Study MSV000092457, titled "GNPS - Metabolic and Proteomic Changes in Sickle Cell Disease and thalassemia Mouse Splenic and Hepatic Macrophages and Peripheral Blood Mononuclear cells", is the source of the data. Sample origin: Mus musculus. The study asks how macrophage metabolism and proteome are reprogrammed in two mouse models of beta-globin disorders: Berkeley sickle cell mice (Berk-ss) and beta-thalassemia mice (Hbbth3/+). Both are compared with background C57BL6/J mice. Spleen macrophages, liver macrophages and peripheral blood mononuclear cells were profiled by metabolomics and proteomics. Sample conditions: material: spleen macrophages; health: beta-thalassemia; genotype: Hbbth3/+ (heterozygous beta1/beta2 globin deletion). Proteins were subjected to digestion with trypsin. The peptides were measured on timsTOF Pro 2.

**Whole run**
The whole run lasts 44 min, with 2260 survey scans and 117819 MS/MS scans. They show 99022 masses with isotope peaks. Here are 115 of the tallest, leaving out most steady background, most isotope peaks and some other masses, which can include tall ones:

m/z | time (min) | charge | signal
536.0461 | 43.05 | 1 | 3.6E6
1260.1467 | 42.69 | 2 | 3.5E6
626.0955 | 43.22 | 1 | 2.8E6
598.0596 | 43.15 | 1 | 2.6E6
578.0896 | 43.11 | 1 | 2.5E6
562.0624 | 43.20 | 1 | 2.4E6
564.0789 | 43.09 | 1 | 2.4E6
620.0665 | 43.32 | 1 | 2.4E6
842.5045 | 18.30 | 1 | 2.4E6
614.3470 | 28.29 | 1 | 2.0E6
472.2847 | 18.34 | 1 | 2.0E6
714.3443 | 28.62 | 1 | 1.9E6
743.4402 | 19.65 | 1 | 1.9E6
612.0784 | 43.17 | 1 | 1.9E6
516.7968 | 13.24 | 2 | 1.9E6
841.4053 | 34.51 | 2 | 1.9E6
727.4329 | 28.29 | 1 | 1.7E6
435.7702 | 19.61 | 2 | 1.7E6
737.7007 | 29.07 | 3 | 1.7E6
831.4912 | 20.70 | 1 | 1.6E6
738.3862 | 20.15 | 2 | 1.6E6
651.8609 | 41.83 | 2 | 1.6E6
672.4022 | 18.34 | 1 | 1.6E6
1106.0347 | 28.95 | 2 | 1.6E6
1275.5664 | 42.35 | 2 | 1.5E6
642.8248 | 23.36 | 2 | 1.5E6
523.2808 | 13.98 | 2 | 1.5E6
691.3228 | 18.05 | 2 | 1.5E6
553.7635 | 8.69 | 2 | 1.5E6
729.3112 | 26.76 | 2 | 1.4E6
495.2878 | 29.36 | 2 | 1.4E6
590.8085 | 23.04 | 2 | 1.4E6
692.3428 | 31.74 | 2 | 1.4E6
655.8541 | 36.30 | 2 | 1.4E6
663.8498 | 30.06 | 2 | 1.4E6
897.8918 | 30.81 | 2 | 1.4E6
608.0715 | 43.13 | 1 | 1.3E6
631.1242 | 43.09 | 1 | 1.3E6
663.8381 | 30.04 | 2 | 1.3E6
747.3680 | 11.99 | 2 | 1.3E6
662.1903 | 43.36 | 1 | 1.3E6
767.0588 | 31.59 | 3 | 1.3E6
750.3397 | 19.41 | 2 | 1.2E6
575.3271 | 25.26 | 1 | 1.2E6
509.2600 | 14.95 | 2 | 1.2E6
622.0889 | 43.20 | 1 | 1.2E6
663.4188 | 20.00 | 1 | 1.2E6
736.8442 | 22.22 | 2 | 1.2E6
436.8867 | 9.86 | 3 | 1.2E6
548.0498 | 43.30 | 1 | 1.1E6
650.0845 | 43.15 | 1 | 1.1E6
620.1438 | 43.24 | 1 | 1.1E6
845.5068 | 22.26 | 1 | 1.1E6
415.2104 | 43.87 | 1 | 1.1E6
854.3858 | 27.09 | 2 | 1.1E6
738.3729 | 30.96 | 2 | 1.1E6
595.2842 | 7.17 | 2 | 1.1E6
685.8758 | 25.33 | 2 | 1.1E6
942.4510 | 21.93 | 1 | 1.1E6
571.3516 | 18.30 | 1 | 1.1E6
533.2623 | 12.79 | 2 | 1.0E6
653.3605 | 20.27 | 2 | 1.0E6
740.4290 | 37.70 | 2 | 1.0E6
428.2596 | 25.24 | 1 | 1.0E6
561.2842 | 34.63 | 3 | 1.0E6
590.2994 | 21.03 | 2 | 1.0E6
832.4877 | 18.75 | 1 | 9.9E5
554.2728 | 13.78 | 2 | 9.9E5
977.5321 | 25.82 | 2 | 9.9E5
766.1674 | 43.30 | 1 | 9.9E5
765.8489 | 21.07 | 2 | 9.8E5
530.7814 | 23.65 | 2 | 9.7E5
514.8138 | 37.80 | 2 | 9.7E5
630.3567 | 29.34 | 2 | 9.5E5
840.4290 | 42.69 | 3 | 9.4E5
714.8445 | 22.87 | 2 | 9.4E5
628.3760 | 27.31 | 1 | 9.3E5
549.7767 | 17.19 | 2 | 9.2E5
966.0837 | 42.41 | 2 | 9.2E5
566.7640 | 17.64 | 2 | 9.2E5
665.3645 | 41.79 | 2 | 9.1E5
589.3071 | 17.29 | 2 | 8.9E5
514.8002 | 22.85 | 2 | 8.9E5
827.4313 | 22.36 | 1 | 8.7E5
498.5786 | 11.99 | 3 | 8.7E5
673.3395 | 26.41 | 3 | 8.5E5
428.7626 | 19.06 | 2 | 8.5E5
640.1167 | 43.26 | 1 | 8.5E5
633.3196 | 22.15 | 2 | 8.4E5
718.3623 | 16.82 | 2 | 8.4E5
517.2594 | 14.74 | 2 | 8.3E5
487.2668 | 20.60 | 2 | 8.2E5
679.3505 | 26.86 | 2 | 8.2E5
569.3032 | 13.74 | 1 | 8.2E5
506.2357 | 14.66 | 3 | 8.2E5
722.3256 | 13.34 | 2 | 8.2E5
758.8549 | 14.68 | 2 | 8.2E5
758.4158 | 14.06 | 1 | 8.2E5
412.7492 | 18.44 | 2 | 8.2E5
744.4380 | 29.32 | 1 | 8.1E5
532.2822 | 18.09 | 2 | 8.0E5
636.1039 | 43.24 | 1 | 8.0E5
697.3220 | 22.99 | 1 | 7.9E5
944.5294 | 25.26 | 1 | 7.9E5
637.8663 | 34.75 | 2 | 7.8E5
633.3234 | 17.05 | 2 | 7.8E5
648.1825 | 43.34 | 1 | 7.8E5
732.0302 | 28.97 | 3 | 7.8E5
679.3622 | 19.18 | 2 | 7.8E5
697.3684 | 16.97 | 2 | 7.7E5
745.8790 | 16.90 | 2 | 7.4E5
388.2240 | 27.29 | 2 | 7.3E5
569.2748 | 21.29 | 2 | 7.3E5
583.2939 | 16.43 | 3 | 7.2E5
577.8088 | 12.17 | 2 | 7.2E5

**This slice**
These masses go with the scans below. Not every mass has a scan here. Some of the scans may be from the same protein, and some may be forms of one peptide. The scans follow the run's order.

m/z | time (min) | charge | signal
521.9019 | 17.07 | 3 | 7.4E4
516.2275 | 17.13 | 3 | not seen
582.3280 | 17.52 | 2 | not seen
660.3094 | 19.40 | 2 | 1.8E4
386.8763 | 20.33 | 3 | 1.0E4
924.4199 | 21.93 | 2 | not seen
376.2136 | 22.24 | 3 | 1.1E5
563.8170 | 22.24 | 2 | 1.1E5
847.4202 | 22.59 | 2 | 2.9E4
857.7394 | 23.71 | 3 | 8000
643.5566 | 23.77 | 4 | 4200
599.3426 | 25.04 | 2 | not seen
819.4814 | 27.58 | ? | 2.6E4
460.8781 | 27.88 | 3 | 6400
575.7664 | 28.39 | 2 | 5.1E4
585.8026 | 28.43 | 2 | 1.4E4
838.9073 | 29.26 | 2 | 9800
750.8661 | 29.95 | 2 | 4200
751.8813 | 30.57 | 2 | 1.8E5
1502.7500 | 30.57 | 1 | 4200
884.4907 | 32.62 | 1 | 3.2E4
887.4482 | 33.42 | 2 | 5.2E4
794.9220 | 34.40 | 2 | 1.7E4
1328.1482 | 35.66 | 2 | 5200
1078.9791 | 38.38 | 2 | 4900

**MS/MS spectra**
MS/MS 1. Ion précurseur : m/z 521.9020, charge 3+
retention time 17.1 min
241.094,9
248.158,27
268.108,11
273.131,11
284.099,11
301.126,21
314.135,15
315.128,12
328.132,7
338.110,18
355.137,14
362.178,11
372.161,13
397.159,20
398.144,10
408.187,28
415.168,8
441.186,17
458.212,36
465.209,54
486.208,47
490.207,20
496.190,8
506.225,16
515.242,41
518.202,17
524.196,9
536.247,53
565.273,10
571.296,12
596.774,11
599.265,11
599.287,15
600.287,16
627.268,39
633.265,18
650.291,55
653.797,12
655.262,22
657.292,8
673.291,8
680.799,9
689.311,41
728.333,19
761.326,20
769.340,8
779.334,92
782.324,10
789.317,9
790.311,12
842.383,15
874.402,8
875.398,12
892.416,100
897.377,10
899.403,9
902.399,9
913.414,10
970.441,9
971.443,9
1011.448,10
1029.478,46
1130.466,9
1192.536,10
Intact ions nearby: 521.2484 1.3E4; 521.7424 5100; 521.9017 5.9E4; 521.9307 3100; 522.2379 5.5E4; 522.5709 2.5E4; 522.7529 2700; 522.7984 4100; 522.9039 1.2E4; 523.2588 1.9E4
Marked peaks:
mz,ion
248.158,y2 +TK
408.187,y3 +C(+57.02)
465.209,y4 +G
536.247,y5 +A
650.291,y6 +N
779.334,y7 +E
892.416,y8 +L
1029.478,y9 +H
515.242,y9^2+
1192.536,y10 +Y
596.774,y10^2+
653.797,y11^2+ +N
689.311,y12^2+ +A
372.161,b3 +WAN
633.265,y6-17
761.326,y7-18
874.402,y8-18
875.398,y8-17
680.799,y12-17^2+
355.137,b3-17
518.202,b4-17
655.262,b5-17
328.132,b5-17^2+
897.377,b7-17
506.225,b8-17^2+
301.126,YH internal
315.128,ENA internal
415.168,NYH internal
486.208,ANYH internal
Putative IDs: {"WANYHLENAGC(+57.02)TK": 0.99}
Source protein: Plastin-2 (Lcp1, Q61233)

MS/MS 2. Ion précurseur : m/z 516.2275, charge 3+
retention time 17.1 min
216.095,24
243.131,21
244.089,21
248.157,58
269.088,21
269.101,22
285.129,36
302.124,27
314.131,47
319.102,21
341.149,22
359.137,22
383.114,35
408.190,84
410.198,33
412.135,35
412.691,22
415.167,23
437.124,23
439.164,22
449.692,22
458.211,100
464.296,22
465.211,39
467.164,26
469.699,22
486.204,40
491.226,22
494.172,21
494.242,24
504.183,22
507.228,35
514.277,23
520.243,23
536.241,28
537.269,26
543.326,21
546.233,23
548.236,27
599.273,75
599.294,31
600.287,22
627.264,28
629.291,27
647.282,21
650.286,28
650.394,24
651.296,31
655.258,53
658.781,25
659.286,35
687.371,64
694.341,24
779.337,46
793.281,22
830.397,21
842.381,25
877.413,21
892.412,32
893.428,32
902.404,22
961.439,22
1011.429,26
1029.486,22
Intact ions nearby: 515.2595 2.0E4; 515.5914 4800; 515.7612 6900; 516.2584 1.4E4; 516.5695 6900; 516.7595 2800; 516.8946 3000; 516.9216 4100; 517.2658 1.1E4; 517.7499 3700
Relative to scan 1, the neutral mass is about 17.02 Da lighter. Shared peaks include that scan's y2, y3, y4, y5, y6, y7, y8 and y9.
Marked peaks:
mz,ion
248.157,y2 +TK
408.190,y3 +C(+57.02)
465.211,y4 +G
536.241,y5 +A
650.286,y6 +N
779.337,y7 +E
892.412,y8 +L
1029.486,y9 +H
655.258,b5
1011.429,b8 +LEN
627.264,a5
Putative IDs: {"WAN(-17.03)YHLENAGC(+57.02)TK": 0.70, "another sequence or form": 0.30}
Source protein: Plastin-2 (Lcp1, Q61233), if the peptide is right

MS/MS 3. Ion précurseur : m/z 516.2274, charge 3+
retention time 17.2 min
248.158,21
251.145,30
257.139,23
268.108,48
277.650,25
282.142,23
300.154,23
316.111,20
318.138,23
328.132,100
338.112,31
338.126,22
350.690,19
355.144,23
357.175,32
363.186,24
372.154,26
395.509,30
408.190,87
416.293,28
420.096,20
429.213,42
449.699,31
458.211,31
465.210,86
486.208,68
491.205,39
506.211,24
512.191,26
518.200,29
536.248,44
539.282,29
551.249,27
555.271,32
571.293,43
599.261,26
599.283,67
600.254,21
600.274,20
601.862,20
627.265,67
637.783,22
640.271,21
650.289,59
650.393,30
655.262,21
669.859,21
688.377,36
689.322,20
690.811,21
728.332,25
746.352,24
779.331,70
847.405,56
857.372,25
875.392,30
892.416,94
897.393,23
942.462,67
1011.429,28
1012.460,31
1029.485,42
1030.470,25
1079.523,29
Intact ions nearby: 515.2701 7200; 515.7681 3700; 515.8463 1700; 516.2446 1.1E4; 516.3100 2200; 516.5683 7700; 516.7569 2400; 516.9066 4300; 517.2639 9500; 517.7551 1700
Against scan 1, this peptide measures about 17.02 Da lighter. The peaks in common include scan 1's y2, y3, y4, y5, y6, y7, y8 and y9. Shifted by that mass: scan 1's b3 to 355.144.
Marked peaks:
mz,ion
248.158,y2 +TK
408.190,y3 +C(+57.02)
465.210,y4 +G
536.248,y5 +A
650.289,y6 +N
779.331,y7 +E
892.416,y8 +L
1029.485,y9 +H
355.144,b3 +WAN(-17.03)
518.200,b4 +Y
655.262,b5 +H
328.132,b5^2+
897.393,b7 +LE
1011.429,b8 +N
506.211,b8^2+
875.392,y8-17
1012.460,y9-17
338.112,b3-17
627.265,a5
357.175,LEN internal
Putative IDs: {"WAN(-17.03)YHLENAGC(+57.02)TK": 0.70, "another sequence or form": 0.30}
Source protein: Plastin-2 (Lcp1, Q61233), if the peptide is right

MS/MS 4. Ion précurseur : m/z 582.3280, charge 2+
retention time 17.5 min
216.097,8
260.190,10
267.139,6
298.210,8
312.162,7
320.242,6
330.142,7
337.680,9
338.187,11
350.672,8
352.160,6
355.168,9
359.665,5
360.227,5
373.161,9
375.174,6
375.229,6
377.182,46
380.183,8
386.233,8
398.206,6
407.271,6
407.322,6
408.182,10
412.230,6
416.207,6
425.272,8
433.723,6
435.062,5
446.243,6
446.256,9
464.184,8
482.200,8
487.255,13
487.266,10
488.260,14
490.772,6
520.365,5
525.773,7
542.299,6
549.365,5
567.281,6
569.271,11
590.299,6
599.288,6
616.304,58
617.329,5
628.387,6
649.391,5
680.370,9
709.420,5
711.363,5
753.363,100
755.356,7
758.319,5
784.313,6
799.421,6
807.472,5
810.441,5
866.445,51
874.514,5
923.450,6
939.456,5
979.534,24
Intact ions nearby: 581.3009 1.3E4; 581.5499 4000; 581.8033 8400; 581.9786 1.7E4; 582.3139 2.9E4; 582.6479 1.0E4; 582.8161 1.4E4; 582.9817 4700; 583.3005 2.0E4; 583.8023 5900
Marked peaks:
mz,ion
487.266,y5
616.304,y6 +E
753.363,y7 +H
377.182,y7^2+
866.445,y8 +L
433.723,y8^2+
979.534,y9 +L
298.210,b3 +LAL
312.162,y3-17
412.230,y4-18
599.288,y6-17
216.097,GTG internal
Putative IDs: {"LALLHEGTGPR": 0.99}
Source protein: Structural maintenance of chromosomes protein 3 (Smc3, Q9CW03)

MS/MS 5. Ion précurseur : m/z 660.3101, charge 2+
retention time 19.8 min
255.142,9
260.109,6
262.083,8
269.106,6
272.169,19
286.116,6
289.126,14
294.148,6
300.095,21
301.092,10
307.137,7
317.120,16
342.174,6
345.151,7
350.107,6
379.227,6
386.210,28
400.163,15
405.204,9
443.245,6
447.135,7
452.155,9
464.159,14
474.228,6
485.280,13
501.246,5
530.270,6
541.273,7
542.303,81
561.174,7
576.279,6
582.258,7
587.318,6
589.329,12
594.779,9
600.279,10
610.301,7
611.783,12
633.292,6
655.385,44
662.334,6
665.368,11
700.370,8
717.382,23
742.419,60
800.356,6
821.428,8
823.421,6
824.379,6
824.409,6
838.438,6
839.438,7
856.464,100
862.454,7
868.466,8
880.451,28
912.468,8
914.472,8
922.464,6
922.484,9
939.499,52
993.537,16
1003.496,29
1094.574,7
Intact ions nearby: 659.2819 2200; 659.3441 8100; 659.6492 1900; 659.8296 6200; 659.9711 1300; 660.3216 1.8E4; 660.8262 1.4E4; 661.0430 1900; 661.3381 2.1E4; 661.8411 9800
Marked peaks:
mz,ion
272.169,y2 +PR
386.210,y3 +N
485.280,y4 +V
542.303,y5 +G
655.385,y6 +L
742.419,y7 +S
856.464,y8 +N
1003.496,y9 +M(+15.99)
317.120,b2 +NW(+15.99)
464.159,b3 +M(+15.99)
255.142,y2-17
838.438,y8-18
839.438,y8-17
939.499,y9-64
594.779,y10-17^2+
300.095,b2-17
400.163,b3-64
447.135,b3-17
561.174,b4-17
289.126,a2
262.083,M(+15.99)N internal
Putative IDs: {"NW(+15.99)M(+15.99)NSLGVNPR": 0.75, "another sequence or form": 0.25}
Source protein: Plastin-2 (Lcp1, Q61233), if the peptide is right

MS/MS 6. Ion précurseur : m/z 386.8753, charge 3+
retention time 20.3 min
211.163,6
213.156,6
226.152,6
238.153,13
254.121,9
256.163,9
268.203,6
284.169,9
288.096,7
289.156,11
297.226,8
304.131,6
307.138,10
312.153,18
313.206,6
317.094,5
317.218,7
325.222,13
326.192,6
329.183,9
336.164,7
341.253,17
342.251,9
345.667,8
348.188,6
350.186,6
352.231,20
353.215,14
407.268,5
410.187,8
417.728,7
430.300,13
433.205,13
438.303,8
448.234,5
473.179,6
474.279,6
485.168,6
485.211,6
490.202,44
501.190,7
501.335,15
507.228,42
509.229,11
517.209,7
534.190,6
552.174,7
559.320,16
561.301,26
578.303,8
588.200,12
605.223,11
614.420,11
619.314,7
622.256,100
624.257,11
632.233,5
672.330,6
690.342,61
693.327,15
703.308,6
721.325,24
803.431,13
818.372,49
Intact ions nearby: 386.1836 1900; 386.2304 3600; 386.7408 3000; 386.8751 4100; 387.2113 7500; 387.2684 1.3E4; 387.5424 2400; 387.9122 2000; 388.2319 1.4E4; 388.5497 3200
Marked peaks:
mz,ion
289.156,y2 +NR
507.228,y3 +W(+31.99)
254.121,y3^2+
622.256,y4 +D
721.325,y5 +V
818.372,y6 +P
341.253,b3 +IKV
438.303,b4 +P
490.202,y3-17
605.223,y4-17
703.308,y5-18
312.153,PVD internal
325.222,KVP internal
Putative IDs: {"IKVPVDW(+31.99)NR": 0.90}
Source protein: Plastin-2 (Lcp1, Q61233)

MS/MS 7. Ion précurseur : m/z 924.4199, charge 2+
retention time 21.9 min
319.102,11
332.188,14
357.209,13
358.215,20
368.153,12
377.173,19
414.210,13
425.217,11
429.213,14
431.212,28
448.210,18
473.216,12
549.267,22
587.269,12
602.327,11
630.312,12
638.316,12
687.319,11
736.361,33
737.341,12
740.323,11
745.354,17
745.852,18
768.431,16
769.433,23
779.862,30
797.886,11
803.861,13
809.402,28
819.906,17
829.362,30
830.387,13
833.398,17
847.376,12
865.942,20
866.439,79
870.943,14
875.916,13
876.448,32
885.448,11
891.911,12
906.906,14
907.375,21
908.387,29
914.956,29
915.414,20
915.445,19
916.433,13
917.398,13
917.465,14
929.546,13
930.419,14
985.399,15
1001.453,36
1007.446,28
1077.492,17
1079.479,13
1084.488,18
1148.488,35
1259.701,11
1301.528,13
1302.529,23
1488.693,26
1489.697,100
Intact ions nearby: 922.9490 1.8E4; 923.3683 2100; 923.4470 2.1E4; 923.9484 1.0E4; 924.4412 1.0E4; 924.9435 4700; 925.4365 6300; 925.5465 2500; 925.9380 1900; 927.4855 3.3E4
Marked peaks:
mz,ion
429.213,y4
829.362,y8
930.419,y9 +T
1001.453,y10 +A
1148.488,y11 +M(+15.99)
473.216,b4
587.269,b5 +N
847.376,b7 +LM(+15.99)
1084.488,y11-64
915.414,p-18^2+
Putative IDs: {"EITENLM(+15.99)ATGDLDQD(-18.01)GK": 0.25, "EITENLM(+15.99)ATGD(-18.01)LDQDGK": 0.05, "EITENLM(+15.99)ATGDLD(-18.01)QDGK": 0.05, "another sequence or form": 0.65}
Positional isomers that this scan does not fully resolve.
Source protein: Plastin-2 (Lcp1, Q61233), if the peptide is right

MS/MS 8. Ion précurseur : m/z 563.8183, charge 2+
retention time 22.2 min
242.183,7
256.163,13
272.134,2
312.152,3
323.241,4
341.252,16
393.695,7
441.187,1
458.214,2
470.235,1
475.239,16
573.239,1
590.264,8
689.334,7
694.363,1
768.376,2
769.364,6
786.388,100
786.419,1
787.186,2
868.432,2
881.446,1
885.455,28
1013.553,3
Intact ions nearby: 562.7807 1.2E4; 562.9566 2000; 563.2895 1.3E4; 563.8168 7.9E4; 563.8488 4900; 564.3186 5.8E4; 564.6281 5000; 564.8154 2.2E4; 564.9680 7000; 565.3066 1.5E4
Compared with scan 6, this peptide measures about 31.98 Da lighter. Recurring here: scan 6's b3. Shifted by that mass: scan 6's y3 to 475.239, y4 to 590.264, y5 to 689.334, y6 to 786.388.
Marked peaks:
mz,ion
475.239,y3 +WNR
590.264,y4 +D
689.334,y5 +V
786.388,y6 +P
393.695,y6^2+
885.455,y7 +V
1013.553,y8 +K
242.183,b2 +IK
341.252,b3 +V
272.134,y2-17
458.214,y3-17
573.239,y4-17
768.376,y6-18
769.364,y6-17
868.432,y7-17
323.241,b3-18
312.152,PVD internal
Putative IDs: {"IKVPVDWNR": 0.99}
Source protein: Plastin-2 (Lcp1, Q61233)

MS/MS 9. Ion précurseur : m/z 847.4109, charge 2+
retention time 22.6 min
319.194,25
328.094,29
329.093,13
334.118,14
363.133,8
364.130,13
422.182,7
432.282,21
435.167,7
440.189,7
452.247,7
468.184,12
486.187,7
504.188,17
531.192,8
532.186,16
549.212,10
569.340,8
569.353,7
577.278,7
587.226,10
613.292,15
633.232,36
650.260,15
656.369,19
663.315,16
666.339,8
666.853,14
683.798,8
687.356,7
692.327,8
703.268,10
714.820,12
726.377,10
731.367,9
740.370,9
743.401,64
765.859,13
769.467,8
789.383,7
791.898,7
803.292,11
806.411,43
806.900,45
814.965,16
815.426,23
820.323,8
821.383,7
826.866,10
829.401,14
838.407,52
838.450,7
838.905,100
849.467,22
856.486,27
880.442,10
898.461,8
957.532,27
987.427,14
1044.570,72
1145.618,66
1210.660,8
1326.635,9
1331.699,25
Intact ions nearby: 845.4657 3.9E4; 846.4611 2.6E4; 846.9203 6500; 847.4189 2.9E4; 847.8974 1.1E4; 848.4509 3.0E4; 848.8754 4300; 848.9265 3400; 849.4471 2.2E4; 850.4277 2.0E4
Marked peaks:
mz,ion
319.194,y3 +ATK
432.282,y4 +L
569.340,y5 +H
656.369,y6 +S
743.401,y7 +S
856.486,y8 +I
957.532,y9 +T
1044.570,y10 +S
1145.618,y11 +T
1331.699,y12 +W
666.339,y12^2+
363.133,b3 +QSM(+15.99)
549.212,b4 +W
650.260,b5 +T
726.377,y7-17
731.367,y13-17^2+
531.192,b4-18
532.186,b4-17
633.232,b5-17
820.323,b7-18
714.820,b13-18^2+
765.859,b14-17^2+
838.407,p-18^2+
838.905,p-17^2+
435.167,M(+15.99)WT internal
Putative IDs: {"QSM(+15.99)WTSTISSHLATK": 0.99}
Source protein: Dihydropteridine reductase (Qdpr, Q8BVI4)

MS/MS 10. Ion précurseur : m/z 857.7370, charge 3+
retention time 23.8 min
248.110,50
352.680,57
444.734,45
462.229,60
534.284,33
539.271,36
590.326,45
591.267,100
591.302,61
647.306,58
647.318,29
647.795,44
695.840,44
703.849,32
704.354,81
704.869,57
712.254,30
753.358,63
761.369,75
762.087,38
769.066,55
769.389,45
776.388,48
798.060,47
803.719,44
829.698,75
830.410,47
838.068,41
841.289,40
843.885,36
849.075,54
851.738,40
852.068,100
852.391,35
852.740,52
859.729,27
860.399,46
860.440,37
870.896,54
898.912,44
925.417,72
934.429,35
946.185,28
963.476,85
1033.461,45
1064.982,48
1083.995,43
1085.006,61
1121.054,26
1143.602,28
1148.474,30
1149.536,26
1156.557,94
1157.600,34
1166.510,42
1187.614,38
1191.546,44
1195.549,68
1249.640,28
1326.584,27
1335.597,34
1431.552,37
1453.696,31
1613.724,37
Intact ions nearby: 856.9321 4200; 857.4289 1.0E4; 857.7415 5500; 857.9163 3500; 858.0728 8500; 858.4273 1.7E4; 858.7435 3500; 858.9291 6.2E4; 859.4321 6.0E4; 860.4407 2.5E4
Marked peaks:
mz,ion
462.229,y4
591.267,y5 +E
704.354,y6 +L
352.680,y6^2+
647.318,b11^2+
703.849,b12^2+ +I
761.369,b13^2+ +D
898.912,b15^2+ +W(+31.99)G
934.429,b16^2+ +A
1083.995,b19^2+ +LEG
1033.461,y9-17
1148.474,y10-17
1195.549,y21-18^2+
925.417,b16-18^2+
851.738,p-18^3+
852.068,p-17^3+
Putative IDs: {"YPALHKPENQDIDW(+31.99)GALEGETR": 0.40, "another sequence or form": 0.60}
Source protein: Plastin-2 (Lcp1, Q61233), if the peptide is right

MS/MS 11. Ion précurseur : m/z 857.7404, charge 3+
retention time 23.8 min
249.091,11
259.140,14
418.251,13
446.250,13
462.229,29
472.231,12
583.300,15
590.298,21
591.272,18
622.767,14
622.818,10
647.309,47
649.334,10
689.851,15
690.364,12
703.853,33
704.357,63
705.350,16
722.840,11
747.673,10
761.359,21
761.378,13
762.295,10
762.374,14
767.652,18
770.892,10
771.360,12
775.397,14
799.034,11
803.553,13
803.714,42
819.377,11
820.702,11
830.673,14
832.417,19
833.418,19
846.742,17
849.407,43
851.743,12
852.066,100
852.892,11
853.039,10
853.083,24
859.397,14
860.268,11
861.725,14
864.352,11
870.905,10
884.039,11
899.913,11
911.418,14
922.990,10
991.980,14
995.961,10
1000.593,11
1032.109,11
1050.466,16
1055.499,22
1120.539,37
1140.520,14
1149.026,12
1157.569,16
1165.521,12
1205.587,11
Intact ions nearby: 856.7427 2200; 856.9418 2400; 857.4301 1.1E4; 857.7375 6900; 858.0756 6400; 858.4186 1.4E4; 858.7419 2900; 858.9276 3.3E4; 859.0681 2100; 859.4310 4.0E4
Marked peaks:
mz,ion
462.229,y4
591.272,y5 +E
704.357,y6 +L
775.397,y7 +A
832.417,y8 +G
1050.466,y9 +W(+31.99)
1165.521,y10 +D
761.359,y13^2+ +QDI
1120.539,y19^2+
647.309,b11^2+
703.853,b12^2+ +I
761.378,b13^2+ +D
1055.499,b18^2+
259.140,y2-17
851.743,p-18^3+
852.066,p-17^3+
833.418,y8 isotope
Putative IDs: {"YPALHKPENQDIDW(+31.99)GALEGETR": 0.40, "another sequence or form": 0.60}
Source protein: Plastin-2 (Lcp1, Q61233), if the peptide is right

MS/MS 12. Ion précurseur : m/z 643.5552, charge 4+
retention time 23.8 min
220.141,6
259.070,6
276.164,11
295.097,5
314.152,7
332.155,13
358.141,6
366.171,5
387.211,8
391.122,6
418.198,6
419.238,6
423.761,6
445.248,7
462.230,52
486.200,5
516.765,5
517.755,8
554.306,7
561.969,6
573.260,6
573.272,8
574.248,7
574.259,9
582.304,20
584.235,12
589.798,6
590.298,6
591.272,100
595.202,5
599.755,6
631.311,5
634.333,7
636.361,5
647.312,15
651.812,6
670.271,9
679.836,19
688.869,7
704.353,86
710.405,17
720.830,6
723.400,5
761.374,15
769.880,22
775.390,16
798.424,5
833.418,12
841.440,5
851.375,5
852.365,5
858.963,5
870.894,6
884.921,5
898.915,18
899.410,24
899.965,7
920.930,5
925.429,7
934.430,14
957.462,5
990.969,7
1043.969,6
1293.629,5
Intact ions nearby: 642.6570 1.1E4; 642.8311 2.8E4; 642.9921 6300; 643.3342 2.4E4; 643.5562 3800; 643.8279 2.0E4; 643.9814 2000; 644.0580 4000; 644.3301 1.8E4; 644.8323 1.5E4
Marked peaks:
mz,ion
276.164,y2 +TR
462.230,y4 +GE
591.272,y5 +E
704.353,y6 +L
775.390,y7 +A
332.155,b3 +YPA
445.248,b4 +L
582.304,b5 +H
710.405,b6 +K
589.798,b10^2+
1293.629,b11 +D
647.312,b11^2+
761.374,b13^2+ +ID
898.915,b15^2+ +W(+31.99)G
934.430,b16^2+ +A
990.969,b17^2+ +L
573.260,y5-18
574.248,y5-17
574.259,y10-18^2+
314.152,b3-18
516.765,b9-18^2+
925.429,b16-18^2+
554.306,a5
391.122,DW(+31.99)G internal
419.238,PALH internal
590.298,b10^2+ isotope
899.410,b15^2+ isotope
Putative IDs: {"YPALHKPENQDIDW(+31.99)GALEGETR": 0.85, "another sequence or form": 0.15}
Source protein: Plastin-2 (Lcp1, Q61233)

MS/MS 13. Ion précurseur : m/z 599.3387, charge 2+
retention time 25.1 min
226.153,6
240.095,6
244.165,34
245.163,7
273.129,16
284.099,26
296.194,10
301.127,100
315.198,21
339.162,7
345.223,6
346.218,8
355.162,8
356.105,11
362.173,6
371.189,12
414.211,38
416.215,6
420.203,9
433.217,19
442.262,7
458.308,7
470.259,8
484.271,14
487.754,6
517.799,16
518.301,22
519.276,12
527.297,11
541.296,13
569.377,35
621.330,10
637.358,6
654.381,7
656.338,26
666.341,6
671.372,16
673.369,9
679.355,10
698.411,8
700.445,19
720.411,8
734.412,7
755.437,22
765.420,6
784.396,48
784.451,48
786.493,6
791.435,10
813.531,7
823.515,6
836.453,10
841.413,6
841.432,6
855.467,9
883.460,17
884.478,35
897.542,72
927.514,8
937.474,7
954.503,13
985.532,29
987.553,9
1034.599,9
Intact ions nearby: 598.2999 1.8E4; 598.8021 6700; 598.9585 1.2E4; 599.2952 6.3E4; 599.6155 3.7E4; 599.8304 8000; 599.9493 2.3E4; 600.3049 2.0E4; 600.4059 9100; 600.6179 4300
Marked peaks:
mz,ion
244.165,y2 +PK
315.198,y3 +A
671.372,y6 +EQV
784.451,y7 +L
897.542,y8 +L
1034.599,y9 +H
517.799,y9^2+
301.127,b2 +YH
414.211,b3 +L
527.297,b4 +L
656.338,b5 +E
784.396,b6 +Q
883.460,b7 +V
954.503,b8 +A
226.153,y2-18
937.474,b8-17
273.129,a2
855.467,a7
371.189,LEQ internal
470.259,LEQV internal
484.271,LLEQ internal
Putative IDs: {"YHLLEQVAPK": 0.99}
Source protein: Plastin-2 (Lcp1, Q61233)

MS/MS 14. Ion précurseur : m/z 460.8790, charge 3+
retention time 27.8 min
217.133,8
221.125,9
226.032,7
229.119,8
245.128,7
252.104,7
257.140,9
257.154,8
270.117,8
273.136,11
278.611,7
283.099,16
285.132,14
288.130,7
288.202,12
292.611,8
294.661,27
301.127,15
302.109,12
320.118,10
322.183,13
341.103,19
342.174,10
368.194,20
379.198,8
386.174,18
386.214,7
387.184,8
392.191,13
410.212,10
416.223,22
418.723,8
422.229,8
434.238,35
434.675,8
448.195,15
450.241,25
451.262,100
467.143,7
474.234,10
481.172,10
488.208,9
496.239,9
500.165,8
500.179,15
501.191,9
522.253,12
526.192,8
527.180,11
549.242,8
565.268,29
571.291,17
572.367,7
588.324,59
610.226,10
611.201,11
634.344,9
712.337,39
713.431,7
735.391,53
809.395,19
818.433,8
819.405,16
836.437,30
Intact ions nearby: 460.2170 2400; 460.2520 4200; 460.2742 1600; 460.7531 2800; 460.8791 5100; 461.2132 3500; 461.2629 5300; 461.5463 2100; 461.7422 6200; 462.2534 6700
Marked peaks:
mz,ion
288.202,y2 +LR
451.262,y3 +Y
588.324,y4 +H
294.661,y4^2+
735.391,y5 +F
368.194,y5^2+
836.437,y6 +T
418.723,y6^2+
434.238,y3-17
571.291,y4-17
818.433,y6-18
819.405,y6-17
410.212,y6-17^2+
341.103,b3-18
527.180,b4-18
257.140,FH-28 internal
273.136,HY-28 internal
285.132,FH internal
288.130,WT internal
301.127,HY internal
448.195,FHY internal
549.242,TFHY internal
Putative IDs: {"QDDWTFHYLR": 0.99}
Source protein: NADH dehydrogenase [ubiquinone] 1 alpha subcomplex subunit 10, mitochondrial (Ndufa10, Q99LC3)
Likely interfering peptide: LPFDQFR, 2+, precursor 461.74. Ions: y2 322.183, y3 450.241, y4 565.268, y5 712.337, y6 809.395

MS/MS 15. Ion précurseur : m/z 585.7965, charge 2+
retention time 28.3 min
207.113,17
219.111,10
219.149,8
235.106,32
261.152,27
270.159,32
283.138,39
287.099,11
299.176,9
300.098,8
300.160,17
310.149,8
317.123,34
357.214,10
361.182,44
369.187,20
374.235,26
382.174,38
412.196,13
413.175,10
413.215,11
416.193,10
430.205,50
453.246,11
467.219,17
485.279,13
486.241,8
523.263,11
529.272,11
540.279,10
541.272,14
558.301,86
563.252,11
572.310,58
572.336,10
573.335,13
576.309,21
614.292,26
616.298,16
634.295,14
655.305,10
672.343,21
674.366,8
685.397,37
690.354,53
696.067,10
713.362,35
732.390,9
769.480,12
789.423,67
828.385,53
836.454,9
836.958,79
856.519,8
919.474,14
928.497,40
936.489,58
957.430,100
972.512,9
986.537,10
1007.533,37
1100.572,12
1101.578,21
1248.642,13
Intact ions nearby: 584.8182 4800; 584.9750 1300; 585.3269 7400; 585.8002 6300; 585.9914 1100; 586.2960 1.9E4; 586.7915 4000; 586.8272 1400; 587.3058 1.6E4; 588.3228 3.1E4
Marked peaks:
mz,ion
261.152,y2 +NK
374.235,y3 +I
576.309,y4 +W(+15.99)
690.354,y5 +N
789.423,y6 +V
936.489,y7 +F
1007.533,y8 +A
235.106,b2 +YA
382.174,b3 +F
357.214,y3-17
558.301,y4-18
919.474,y7-17
207.113,a2
361.182,FVN internal
416.193,VNW(+15.99) internal
430.205,NW(+15.99)I internal
529.272,VNW(+15.99)I internal
Putative IDs: {"YAFVNW(+15.99)INK": 0.90}
Source protein: Plastin-2 (Lcp1, Q61233) (or a close relative)

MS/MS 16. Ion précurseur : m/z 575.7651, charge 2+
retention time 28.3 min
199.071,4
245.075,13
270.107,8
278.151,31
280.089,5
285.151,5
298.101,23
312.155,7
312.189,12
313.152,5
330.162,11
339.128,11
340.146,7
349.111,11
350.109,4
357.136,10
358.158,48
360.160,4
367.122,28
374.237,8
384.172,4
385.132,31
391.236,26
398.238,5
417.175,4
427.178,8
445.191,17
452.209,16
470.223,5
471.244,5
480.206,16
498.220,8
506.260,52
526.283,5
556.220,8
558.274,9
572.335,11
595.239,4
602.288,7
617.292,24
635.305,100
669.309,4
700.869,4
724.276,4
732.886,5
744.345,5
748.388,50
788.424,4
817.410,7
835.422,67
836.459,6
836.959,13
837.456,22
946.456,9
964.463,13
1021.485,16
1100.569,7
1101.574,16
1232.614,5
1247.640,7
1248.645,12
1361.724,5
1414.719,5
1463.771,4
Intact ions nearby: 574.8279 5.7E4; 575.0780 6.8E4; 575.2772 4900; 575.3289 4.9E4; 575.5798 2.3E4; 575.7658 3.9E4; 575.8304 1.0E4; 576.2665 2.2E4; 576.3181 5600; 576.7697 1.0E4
Marked peaks:
mz,ion
278.151,y2 +MK
391.236,y3 +L
506.260,y4 +D
635.305,y5 +E
748.388,y6 +L
835.422,y7 +S
964.463,y8 +E
1021.485,y9 +G
617.292,y5-18
817.410,y7-18
946.456,y8-18
298.101,b3-18
385.132,b4-18
498.220,b5-18
245.075,ED internal
312.155,ESL-18 internal
330.162,ESL internal
358.158,LED internal
360.160,DLM internal
445.191,SLED internal
471.244,LEDL internal
Putative IDs: {"EGESLEDLMK": 0.99}
Source protein: Plastin-2 (Lcp1, Q61233)
Likely interfering peptide: LVINGKPITIFQERDPTNIK, 4+, precursor 574.83. Ions: y3 374.237, y5 572.335, y9 1100.569, y10 1247.640

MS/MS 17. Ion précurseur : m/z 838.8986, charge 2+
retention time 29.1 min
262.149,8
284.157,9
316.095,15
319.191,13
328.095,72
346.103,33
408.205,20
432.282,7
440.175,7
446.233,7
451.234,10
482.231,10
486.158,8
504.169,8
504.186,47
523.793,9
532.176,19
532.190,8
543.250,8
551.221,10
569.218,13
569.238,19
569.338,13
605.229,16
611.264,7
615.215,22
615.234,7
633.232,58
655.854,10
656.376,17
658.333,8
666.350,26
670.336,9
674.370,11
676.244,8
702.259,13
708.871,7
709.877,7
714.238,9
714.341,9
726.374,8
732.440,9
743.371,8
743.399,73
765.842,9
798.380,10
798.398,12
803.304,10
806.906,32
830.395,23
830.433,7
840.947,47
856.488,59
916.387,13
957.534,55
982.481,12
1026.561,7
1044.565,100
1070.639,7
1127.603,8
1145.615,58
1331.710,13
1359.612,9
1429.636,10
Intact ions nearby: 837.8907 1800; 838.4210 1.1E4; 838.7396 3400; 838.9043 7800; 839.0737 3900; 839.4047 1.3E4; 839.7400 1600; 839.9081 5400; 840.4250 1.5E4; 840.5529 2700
Relative to scan 9, the neutral mass is about 17.02 Da lighter. Recurring here: scan 9's y6, y7, y8, y9, y10, y11, y12 and y12^2+. Shifted by that mass: that scan's b3 to 346.103, b4 to 532.190, b5 to 633.232.
Marked peaks:
mz,ion
319.191,y3 +ATK
432.282,y4 +L
569.338,y5 +H
656.376,y6 +S
743.399,y7 +S
856.488,y8 +I
957.534,y9 +T
1044.565,y10 +S
1145.615,y11 +T
1331.710,y12 +W
666.350,y12^2+
346.103,b3 +(-17.03)-QSM(+15.99)
532.190,b4 +W
633.232,b5 +T
1429.636,b13
765.842,b14^2+ +T
726.374,y7-17
1026.561,y10-18
1127.603,y11-18
328.095,b3-18
569.238,b5-64
615.215,b5-18
702.259,b6-18
803.304,b7-18
916.387,b8-18
504.186,a4
830.395,p-17^2+
Putative IDs: {"(-17.03)-QSM(+15.99)WTSTISSHLATK": 0.99}
Source protein: Dihydropteridine reductase (Qdpr, Q8BVI4)

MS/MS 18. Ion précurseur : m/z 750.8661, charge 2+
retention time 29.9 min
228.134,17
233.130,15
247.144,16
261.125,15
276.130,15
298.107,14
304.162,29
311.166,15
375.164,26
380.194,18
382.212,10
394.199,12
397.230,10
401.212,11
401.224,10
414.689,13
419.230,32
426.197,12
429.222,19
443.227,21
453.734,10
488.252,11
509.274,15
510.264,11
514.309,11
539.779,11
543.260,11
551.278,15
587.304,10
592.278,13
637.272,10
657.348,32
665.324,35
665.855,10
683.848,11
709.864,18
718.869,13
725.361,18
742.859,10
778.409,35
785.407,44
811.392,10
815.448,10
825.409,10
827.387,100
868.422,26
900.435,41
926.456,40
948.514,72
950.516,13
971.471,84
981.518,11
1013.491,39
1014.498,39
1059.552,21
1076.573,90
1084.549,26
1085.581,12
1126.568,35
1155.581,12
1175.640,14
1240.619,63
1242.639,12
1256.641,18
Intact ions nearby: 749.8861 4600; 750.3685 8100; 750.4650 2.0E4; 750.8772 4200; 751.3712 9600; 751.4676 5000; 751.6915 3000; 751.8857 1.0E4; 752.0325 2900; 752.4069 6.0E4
Marked peaks:
mz,ion
304.162,y2 +ER
827.387,y7
926.456,y8 +V
1013.491,y9 +S
1126.568,y10 +L
1240.619,y11 +N
261.125,b2 +M(+15.99)I
375.164,b3 +N
488.252,b4 +L
868.422,b8
233.130,a2
718.869,p-64^2+
1014.498,y9 isotope
Putative IDs: {"M(+15.99)INLSVPD(-18.01)TIDER": 0.45, "M(+15.99)INLSVPDT(-18.01)IDER": 0.20, "M(+15.99)INLSVPDTID(-18.01)ER": 0.20, "another sequence or form": 0.15}
Positional isomers that this scan does not fully resolve.
Source protein: Plastin-2 (Lcp1, Q61233) (or a close relative)

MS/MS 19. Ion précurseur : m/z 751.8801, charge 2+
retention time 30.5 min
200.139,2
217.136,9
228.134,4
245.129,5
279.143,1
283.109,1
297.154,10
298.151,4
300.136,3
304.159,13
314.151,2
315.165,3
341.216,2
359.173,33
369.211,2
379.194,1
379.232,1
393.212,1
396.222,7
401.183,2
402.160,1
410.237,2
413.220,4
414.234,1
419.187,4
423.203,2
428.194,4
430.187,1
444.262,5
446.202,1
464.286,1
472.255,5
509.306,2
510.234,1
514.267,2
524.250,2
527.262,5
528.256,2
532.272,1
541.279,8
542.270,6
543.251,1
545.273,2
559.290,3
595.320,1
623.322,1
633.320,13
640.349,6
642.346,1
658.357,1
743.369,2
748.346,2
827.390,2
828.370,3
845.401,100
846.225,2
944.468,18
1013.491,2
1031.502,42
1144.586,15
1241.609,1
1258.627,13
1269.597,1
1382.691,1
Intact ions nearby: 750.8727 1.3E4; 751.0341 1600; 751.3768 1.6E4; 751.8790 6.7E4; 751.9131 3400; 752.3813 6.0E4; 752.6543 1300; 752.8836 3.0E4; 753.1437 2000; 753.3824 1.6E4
Marked peaks:
mz,ion
304.159,y2 +ER
419.187,y3 +D
532.272,y4 +I
633.320,y5 +T
748.346,y6 +D
845.401,y7 +P
423.203,y7^2+
944.468,y8 +V
1031.502,y9 +S
1144.586,y10 +L
1258.627,y11 +N
245.129,b2 +MI
359.173,b3 +N
472.255,b4 +L
559.290,b5 +S
658.357,b6 +V
402.160,y3-17
514.267,y4-18
827.390,y7-18
828.370,y7-17
1013.491,y9-18
1241.609,y11-17
541.279,b5-18
542.270,b5-17
640.349,b6-18
217.136,a2
444.262,a4
743.369,p-17^2+
200.139,IN-28 internal
228.134,IN internal
297.154,NLS-18 internal
315.165,NLS internal
341.216,INL internal
414.234,NLSV internal
Putative IDs: {"MINLSVPDTIDER": 0.99}
Source protein: Plastin-2 (Lcp1, Q61233) (or a close relative)

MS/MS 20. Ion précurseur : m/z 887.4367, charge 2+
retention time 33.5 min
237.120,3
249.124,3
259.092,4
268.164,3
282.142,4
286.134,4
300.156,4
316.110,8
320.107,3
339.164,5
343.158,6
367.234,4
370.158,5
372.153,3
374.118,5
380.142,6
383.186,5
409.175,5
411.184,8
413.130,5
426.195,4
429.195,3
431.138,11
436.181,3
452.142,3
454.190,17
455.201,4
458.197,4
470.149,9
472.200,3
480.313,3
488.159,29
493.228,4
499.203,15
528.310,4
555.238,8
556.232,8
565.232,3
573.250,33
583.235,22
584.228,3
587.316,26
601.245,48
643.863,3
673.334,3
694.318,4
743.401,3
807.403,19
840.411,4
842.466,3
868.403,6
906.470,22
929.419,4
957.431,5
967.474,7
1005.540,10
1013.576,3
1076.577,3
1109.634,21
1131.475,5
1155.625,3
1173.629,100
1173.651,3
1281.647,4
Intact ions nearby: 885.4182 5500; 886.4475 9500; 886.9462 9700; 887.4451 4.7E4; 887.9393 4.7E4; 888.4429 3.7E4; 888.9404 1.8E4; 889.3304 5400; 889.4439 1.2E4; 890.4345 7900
Marked peaks:
mz,ion
694.318,y6
807.403,y7 +I
906.470,y8 +V
1005.540,y9 +V
1076.577,y10 +A
1173.629,y11 +P
587.316,y11^2+
643.863,y12^2+ +I
431.138,b4
488.159,b5 +G
601.245,b6 +I
868.403,b9 +PAV
967.474,b10 +V
743.401,y7-64
1109.634,y11-64
1155.625,y11-18
413.130,b4-18
470.149,b5-18
583.235,b6-18
573.250,a6
840.411,a9
259.092,EE internal
268.164,GIP internal
300.156,EGI internal
367.234,PAVV internal
374.118,DEE internal
429.195,EEGI internal
Putative IDs: {"GDEEGIPAVVIDM(+15.99)SGLR": 0.99}
Source protein: Plastin-2 (Lcp1, Q61233)

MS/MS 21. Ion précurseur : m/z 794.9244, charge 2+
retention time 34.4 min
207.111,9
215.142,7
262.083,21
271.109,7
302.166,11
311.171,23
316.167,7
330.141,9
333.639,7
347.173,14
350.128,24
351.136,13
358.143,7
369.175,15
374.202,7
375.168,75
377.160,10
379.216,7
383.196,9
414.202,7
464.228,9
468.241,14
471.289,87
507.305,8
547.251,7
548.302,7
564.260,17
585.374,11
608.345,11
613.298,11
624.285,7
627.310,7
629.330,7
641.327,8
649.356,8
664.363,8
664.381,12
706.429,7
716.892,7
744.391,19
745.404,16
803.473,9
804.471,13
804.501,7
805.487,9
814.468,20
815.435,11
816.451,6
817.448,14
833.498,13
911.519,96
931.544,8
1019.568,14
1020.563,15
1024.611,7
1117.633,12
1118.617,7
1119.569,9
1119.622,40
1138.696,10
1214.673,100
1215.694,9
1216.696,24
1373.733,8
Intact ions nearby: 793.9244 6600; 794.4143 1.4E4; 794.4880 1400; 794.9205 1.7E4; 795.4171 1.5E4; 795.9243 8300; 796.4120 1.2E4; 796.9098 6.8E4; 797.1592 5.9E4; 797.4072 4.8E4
Marked peaks:
mz,ion
471.289,y4
1214.673,y11
664.381,y12^2+ +L
262.083,b2 +M(+15.99)N
375.168,b3 +L
814.468,y7-18
311.171,b3-64
358.143,b3-17
347.173,a3
Putative IDs: {"M(+15.99)NLPGEVTFLPLNK": 0.90}
Source protein: Structural maintenance of chromosomes protein 3 (Smc3, Q9CW03)
Likely interfering peptide: VGPDVVTDPAFLVTR, 2+, precursor 793.43. Ions: b4 369.175, b5 468.241, y7 803.473, y10 1118.617

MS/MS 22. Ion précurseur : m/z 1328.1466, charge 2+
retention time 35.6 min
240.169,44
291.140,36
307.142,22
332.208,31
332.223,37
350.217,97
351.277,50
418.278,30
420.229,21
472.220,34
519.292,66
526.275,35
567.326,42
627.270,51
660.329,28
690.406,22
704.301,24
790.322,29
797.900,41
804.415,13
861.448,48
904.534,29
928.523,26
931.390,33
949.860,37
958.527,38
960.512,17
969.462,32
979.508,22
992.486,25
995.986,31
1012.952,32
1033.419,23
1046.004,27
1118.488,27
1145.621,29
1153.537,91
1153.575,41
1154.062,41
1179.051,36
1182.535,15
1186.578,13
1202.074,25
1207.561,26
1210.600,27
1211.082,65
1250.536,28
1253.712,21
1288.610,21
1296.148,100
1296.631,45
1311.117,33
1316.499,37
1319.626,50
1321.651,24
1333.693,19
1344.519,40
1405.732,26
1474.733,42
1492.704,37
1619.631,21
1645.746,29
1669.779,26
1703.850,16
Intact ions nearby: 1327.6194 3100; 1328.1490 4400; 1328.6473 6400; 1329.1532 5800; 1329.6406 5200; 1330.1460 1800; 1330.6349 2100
Marked peaks:
mz,ion
307.142,y2 +C(+57.02)K
420.229,y3 +L
519.292,y4 +V
804.415,y7 +DGI
861.448,y8 +G
960.512,y9 +V
1405.732,y13
1153.537,y21^2+
350.217,b3 +HVI
1250.536,b11
332.208,b3-18
1118.488,b10-17
1492.704,b13-18
1296.148,p-64^2+
1319.626,p-17^2+
472.220,IPM(+15.99)N internal
Putative IDs: {"HVIPM(+15.99)NPNTDDLFNAVGDGIVLC(+57.02)K": 0.90}
Source protein: Plastin-2 (Lcp1, Q61233)

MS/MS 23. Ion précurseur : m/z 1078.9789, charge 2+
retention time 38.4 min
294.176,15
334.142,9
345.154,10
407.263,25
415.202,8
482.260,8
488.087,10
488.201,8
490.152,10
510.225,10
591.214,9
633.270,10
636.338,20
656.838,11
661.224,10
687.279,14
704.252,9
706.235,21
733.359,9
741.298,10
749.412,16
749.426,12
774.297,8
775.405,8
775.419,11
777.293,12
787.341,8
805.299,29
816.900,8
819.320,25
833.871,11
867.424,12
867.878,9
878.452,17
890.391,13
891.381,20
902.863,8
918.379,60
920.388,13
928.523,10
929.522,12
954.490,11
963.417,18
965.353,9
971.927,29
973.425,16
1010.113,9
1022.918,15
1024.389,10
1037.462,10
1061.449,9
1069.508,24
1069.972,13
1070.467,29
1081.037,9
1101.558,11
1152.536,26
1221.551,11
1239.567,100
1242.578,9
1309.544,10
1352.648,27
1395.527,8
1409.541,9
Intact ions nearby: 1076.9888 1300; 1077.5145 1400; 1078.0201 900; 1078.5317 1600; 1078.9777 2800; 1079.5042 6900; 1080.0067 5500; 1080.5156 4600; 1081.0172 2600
Marked peaks:
mz,ion
294.176,y2 +FK
407.263,y3 +L
636.338,y5 +ND
749.426,y6 +L
878.452,y7 +E
1152.536,y9 +C(+57.02)N
1239.567,y10 +S
1352.648,y11 +I
971.927,y17^2+
488.201,b5
805.299,b8 +N(-17.03)GY
918.379,b9 +I
1221.551,y10-18
963.417,y17-17^2+
890.391,a9
1069.972,p-18^2+
1070.467,p-17^2+
Putative IDs: {"VDTDGN(-17.03)GYISC(+57.02)NELNDLFK": 0.70, "another sequence or form": 0.30}
Source protein: Plastin-2 (Lcp1, Q61233), if the peptide is right

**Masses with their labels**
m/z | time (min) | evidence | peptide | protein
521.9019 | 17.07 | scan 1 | WANYHLENAGC(+57.02)TK | Lcp1
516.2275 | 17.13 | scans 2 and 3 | WAN(-17.03)YHLENAGC(+57.02)TK (uncertain) | Lcp1, if the peptide is right
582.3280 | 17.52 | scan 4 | LALLHEGTGPR | Smc3
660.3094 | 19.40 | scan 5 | NW(+15.99)M(+15.99)NSLGVNPR (uncertain) | Lcp1, if the peptide is right
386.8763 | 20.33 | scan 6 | IKVPVDW(+31.99)NR | Lcp1
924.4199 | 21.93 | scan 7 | EITENLM(+15.99)ATGDLDQD(-18.01)GK (only a guess) | Lcp1, if the peptide is right
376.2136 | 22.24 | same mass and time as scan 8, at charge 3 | IKVPVDWNR | Lcp1
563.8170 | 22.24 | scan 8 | IKVPVDWNR | Lcp1
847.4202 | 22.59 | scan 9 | QSM(+15.99)WTSTISSHLATK | Qdpr
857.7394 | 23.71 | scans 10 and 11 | YPALHKPENQDIDW(+31.99)GALEGETR (only a guess) | Lcp1, if the peptide is right
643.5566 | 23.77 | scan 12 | YPALHKPENQDIDW(+31.99)GALEGETR | Lcp1
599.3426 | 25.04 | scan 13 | YHLLEQVAPK | Lcp1
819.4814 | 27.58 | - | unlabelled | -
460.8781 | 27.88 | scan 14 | QDDWTFHYLR | Ndufa10
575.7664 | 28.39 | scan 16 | EGESLEDLMK | Lcp1
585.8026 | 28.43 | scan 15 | YAFVNW(+15.99)INK | Lcp1 (or a close relative)
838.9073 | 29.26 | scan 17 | (-17.03)-QSM(+15.99)WTSTISSHLATK | Qdpr
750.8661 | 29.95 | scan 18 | M(+15.99)INLSVPD(-18.01)TIDER (site uncertain) | Lcp1 (or a close relative)
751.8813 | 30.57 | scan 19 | MINLSVPDTIDER | Lcp1 (or a close relative)
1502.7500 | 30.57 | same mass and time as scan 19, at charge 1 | MINLSVPDTIDER | Lcp1 (or a close relative)
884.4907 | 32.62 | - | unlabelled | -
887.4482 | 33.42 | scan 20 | GDEEGIPAVVIDM(+15.99)SGLR | Lcp1
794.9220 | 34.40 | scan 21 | M(+15.99)NLPGEVTFLPLNK | Smc3
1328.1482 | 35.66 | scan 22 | HVIPM(+15.99)NPNTDDLFNAVGDGIVLC(+57.02)K | Lcp1
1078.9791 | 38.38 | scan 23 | VDTDGN(-17.03)GYISC(+57.02)NELNDLFK (uncertain) | Lcp1, if the peptide is right

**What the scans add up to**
- Scans 1, 6, 8, 12, 13, 15, 16, 18, 19, 20 and 22: 9 peptides of Plastin-2 (Lcp1, Q61233). These scans cover residues 124-132, 142-178, 254-263, 273-285, 300-326, 374-395 and 433-441 of its 627 residues. 2 of the peptides could also come from a close relative. Scans 2, 3, 5, 7, 10, 11 and 23 may belong here too.
- Scans 4 and 21: 2 peptides of Structural maintenance of chromosomes protein 3 (Smc3, Q9CW03). These scans cover residues 62-72 and 579-592 of its 1217 residues.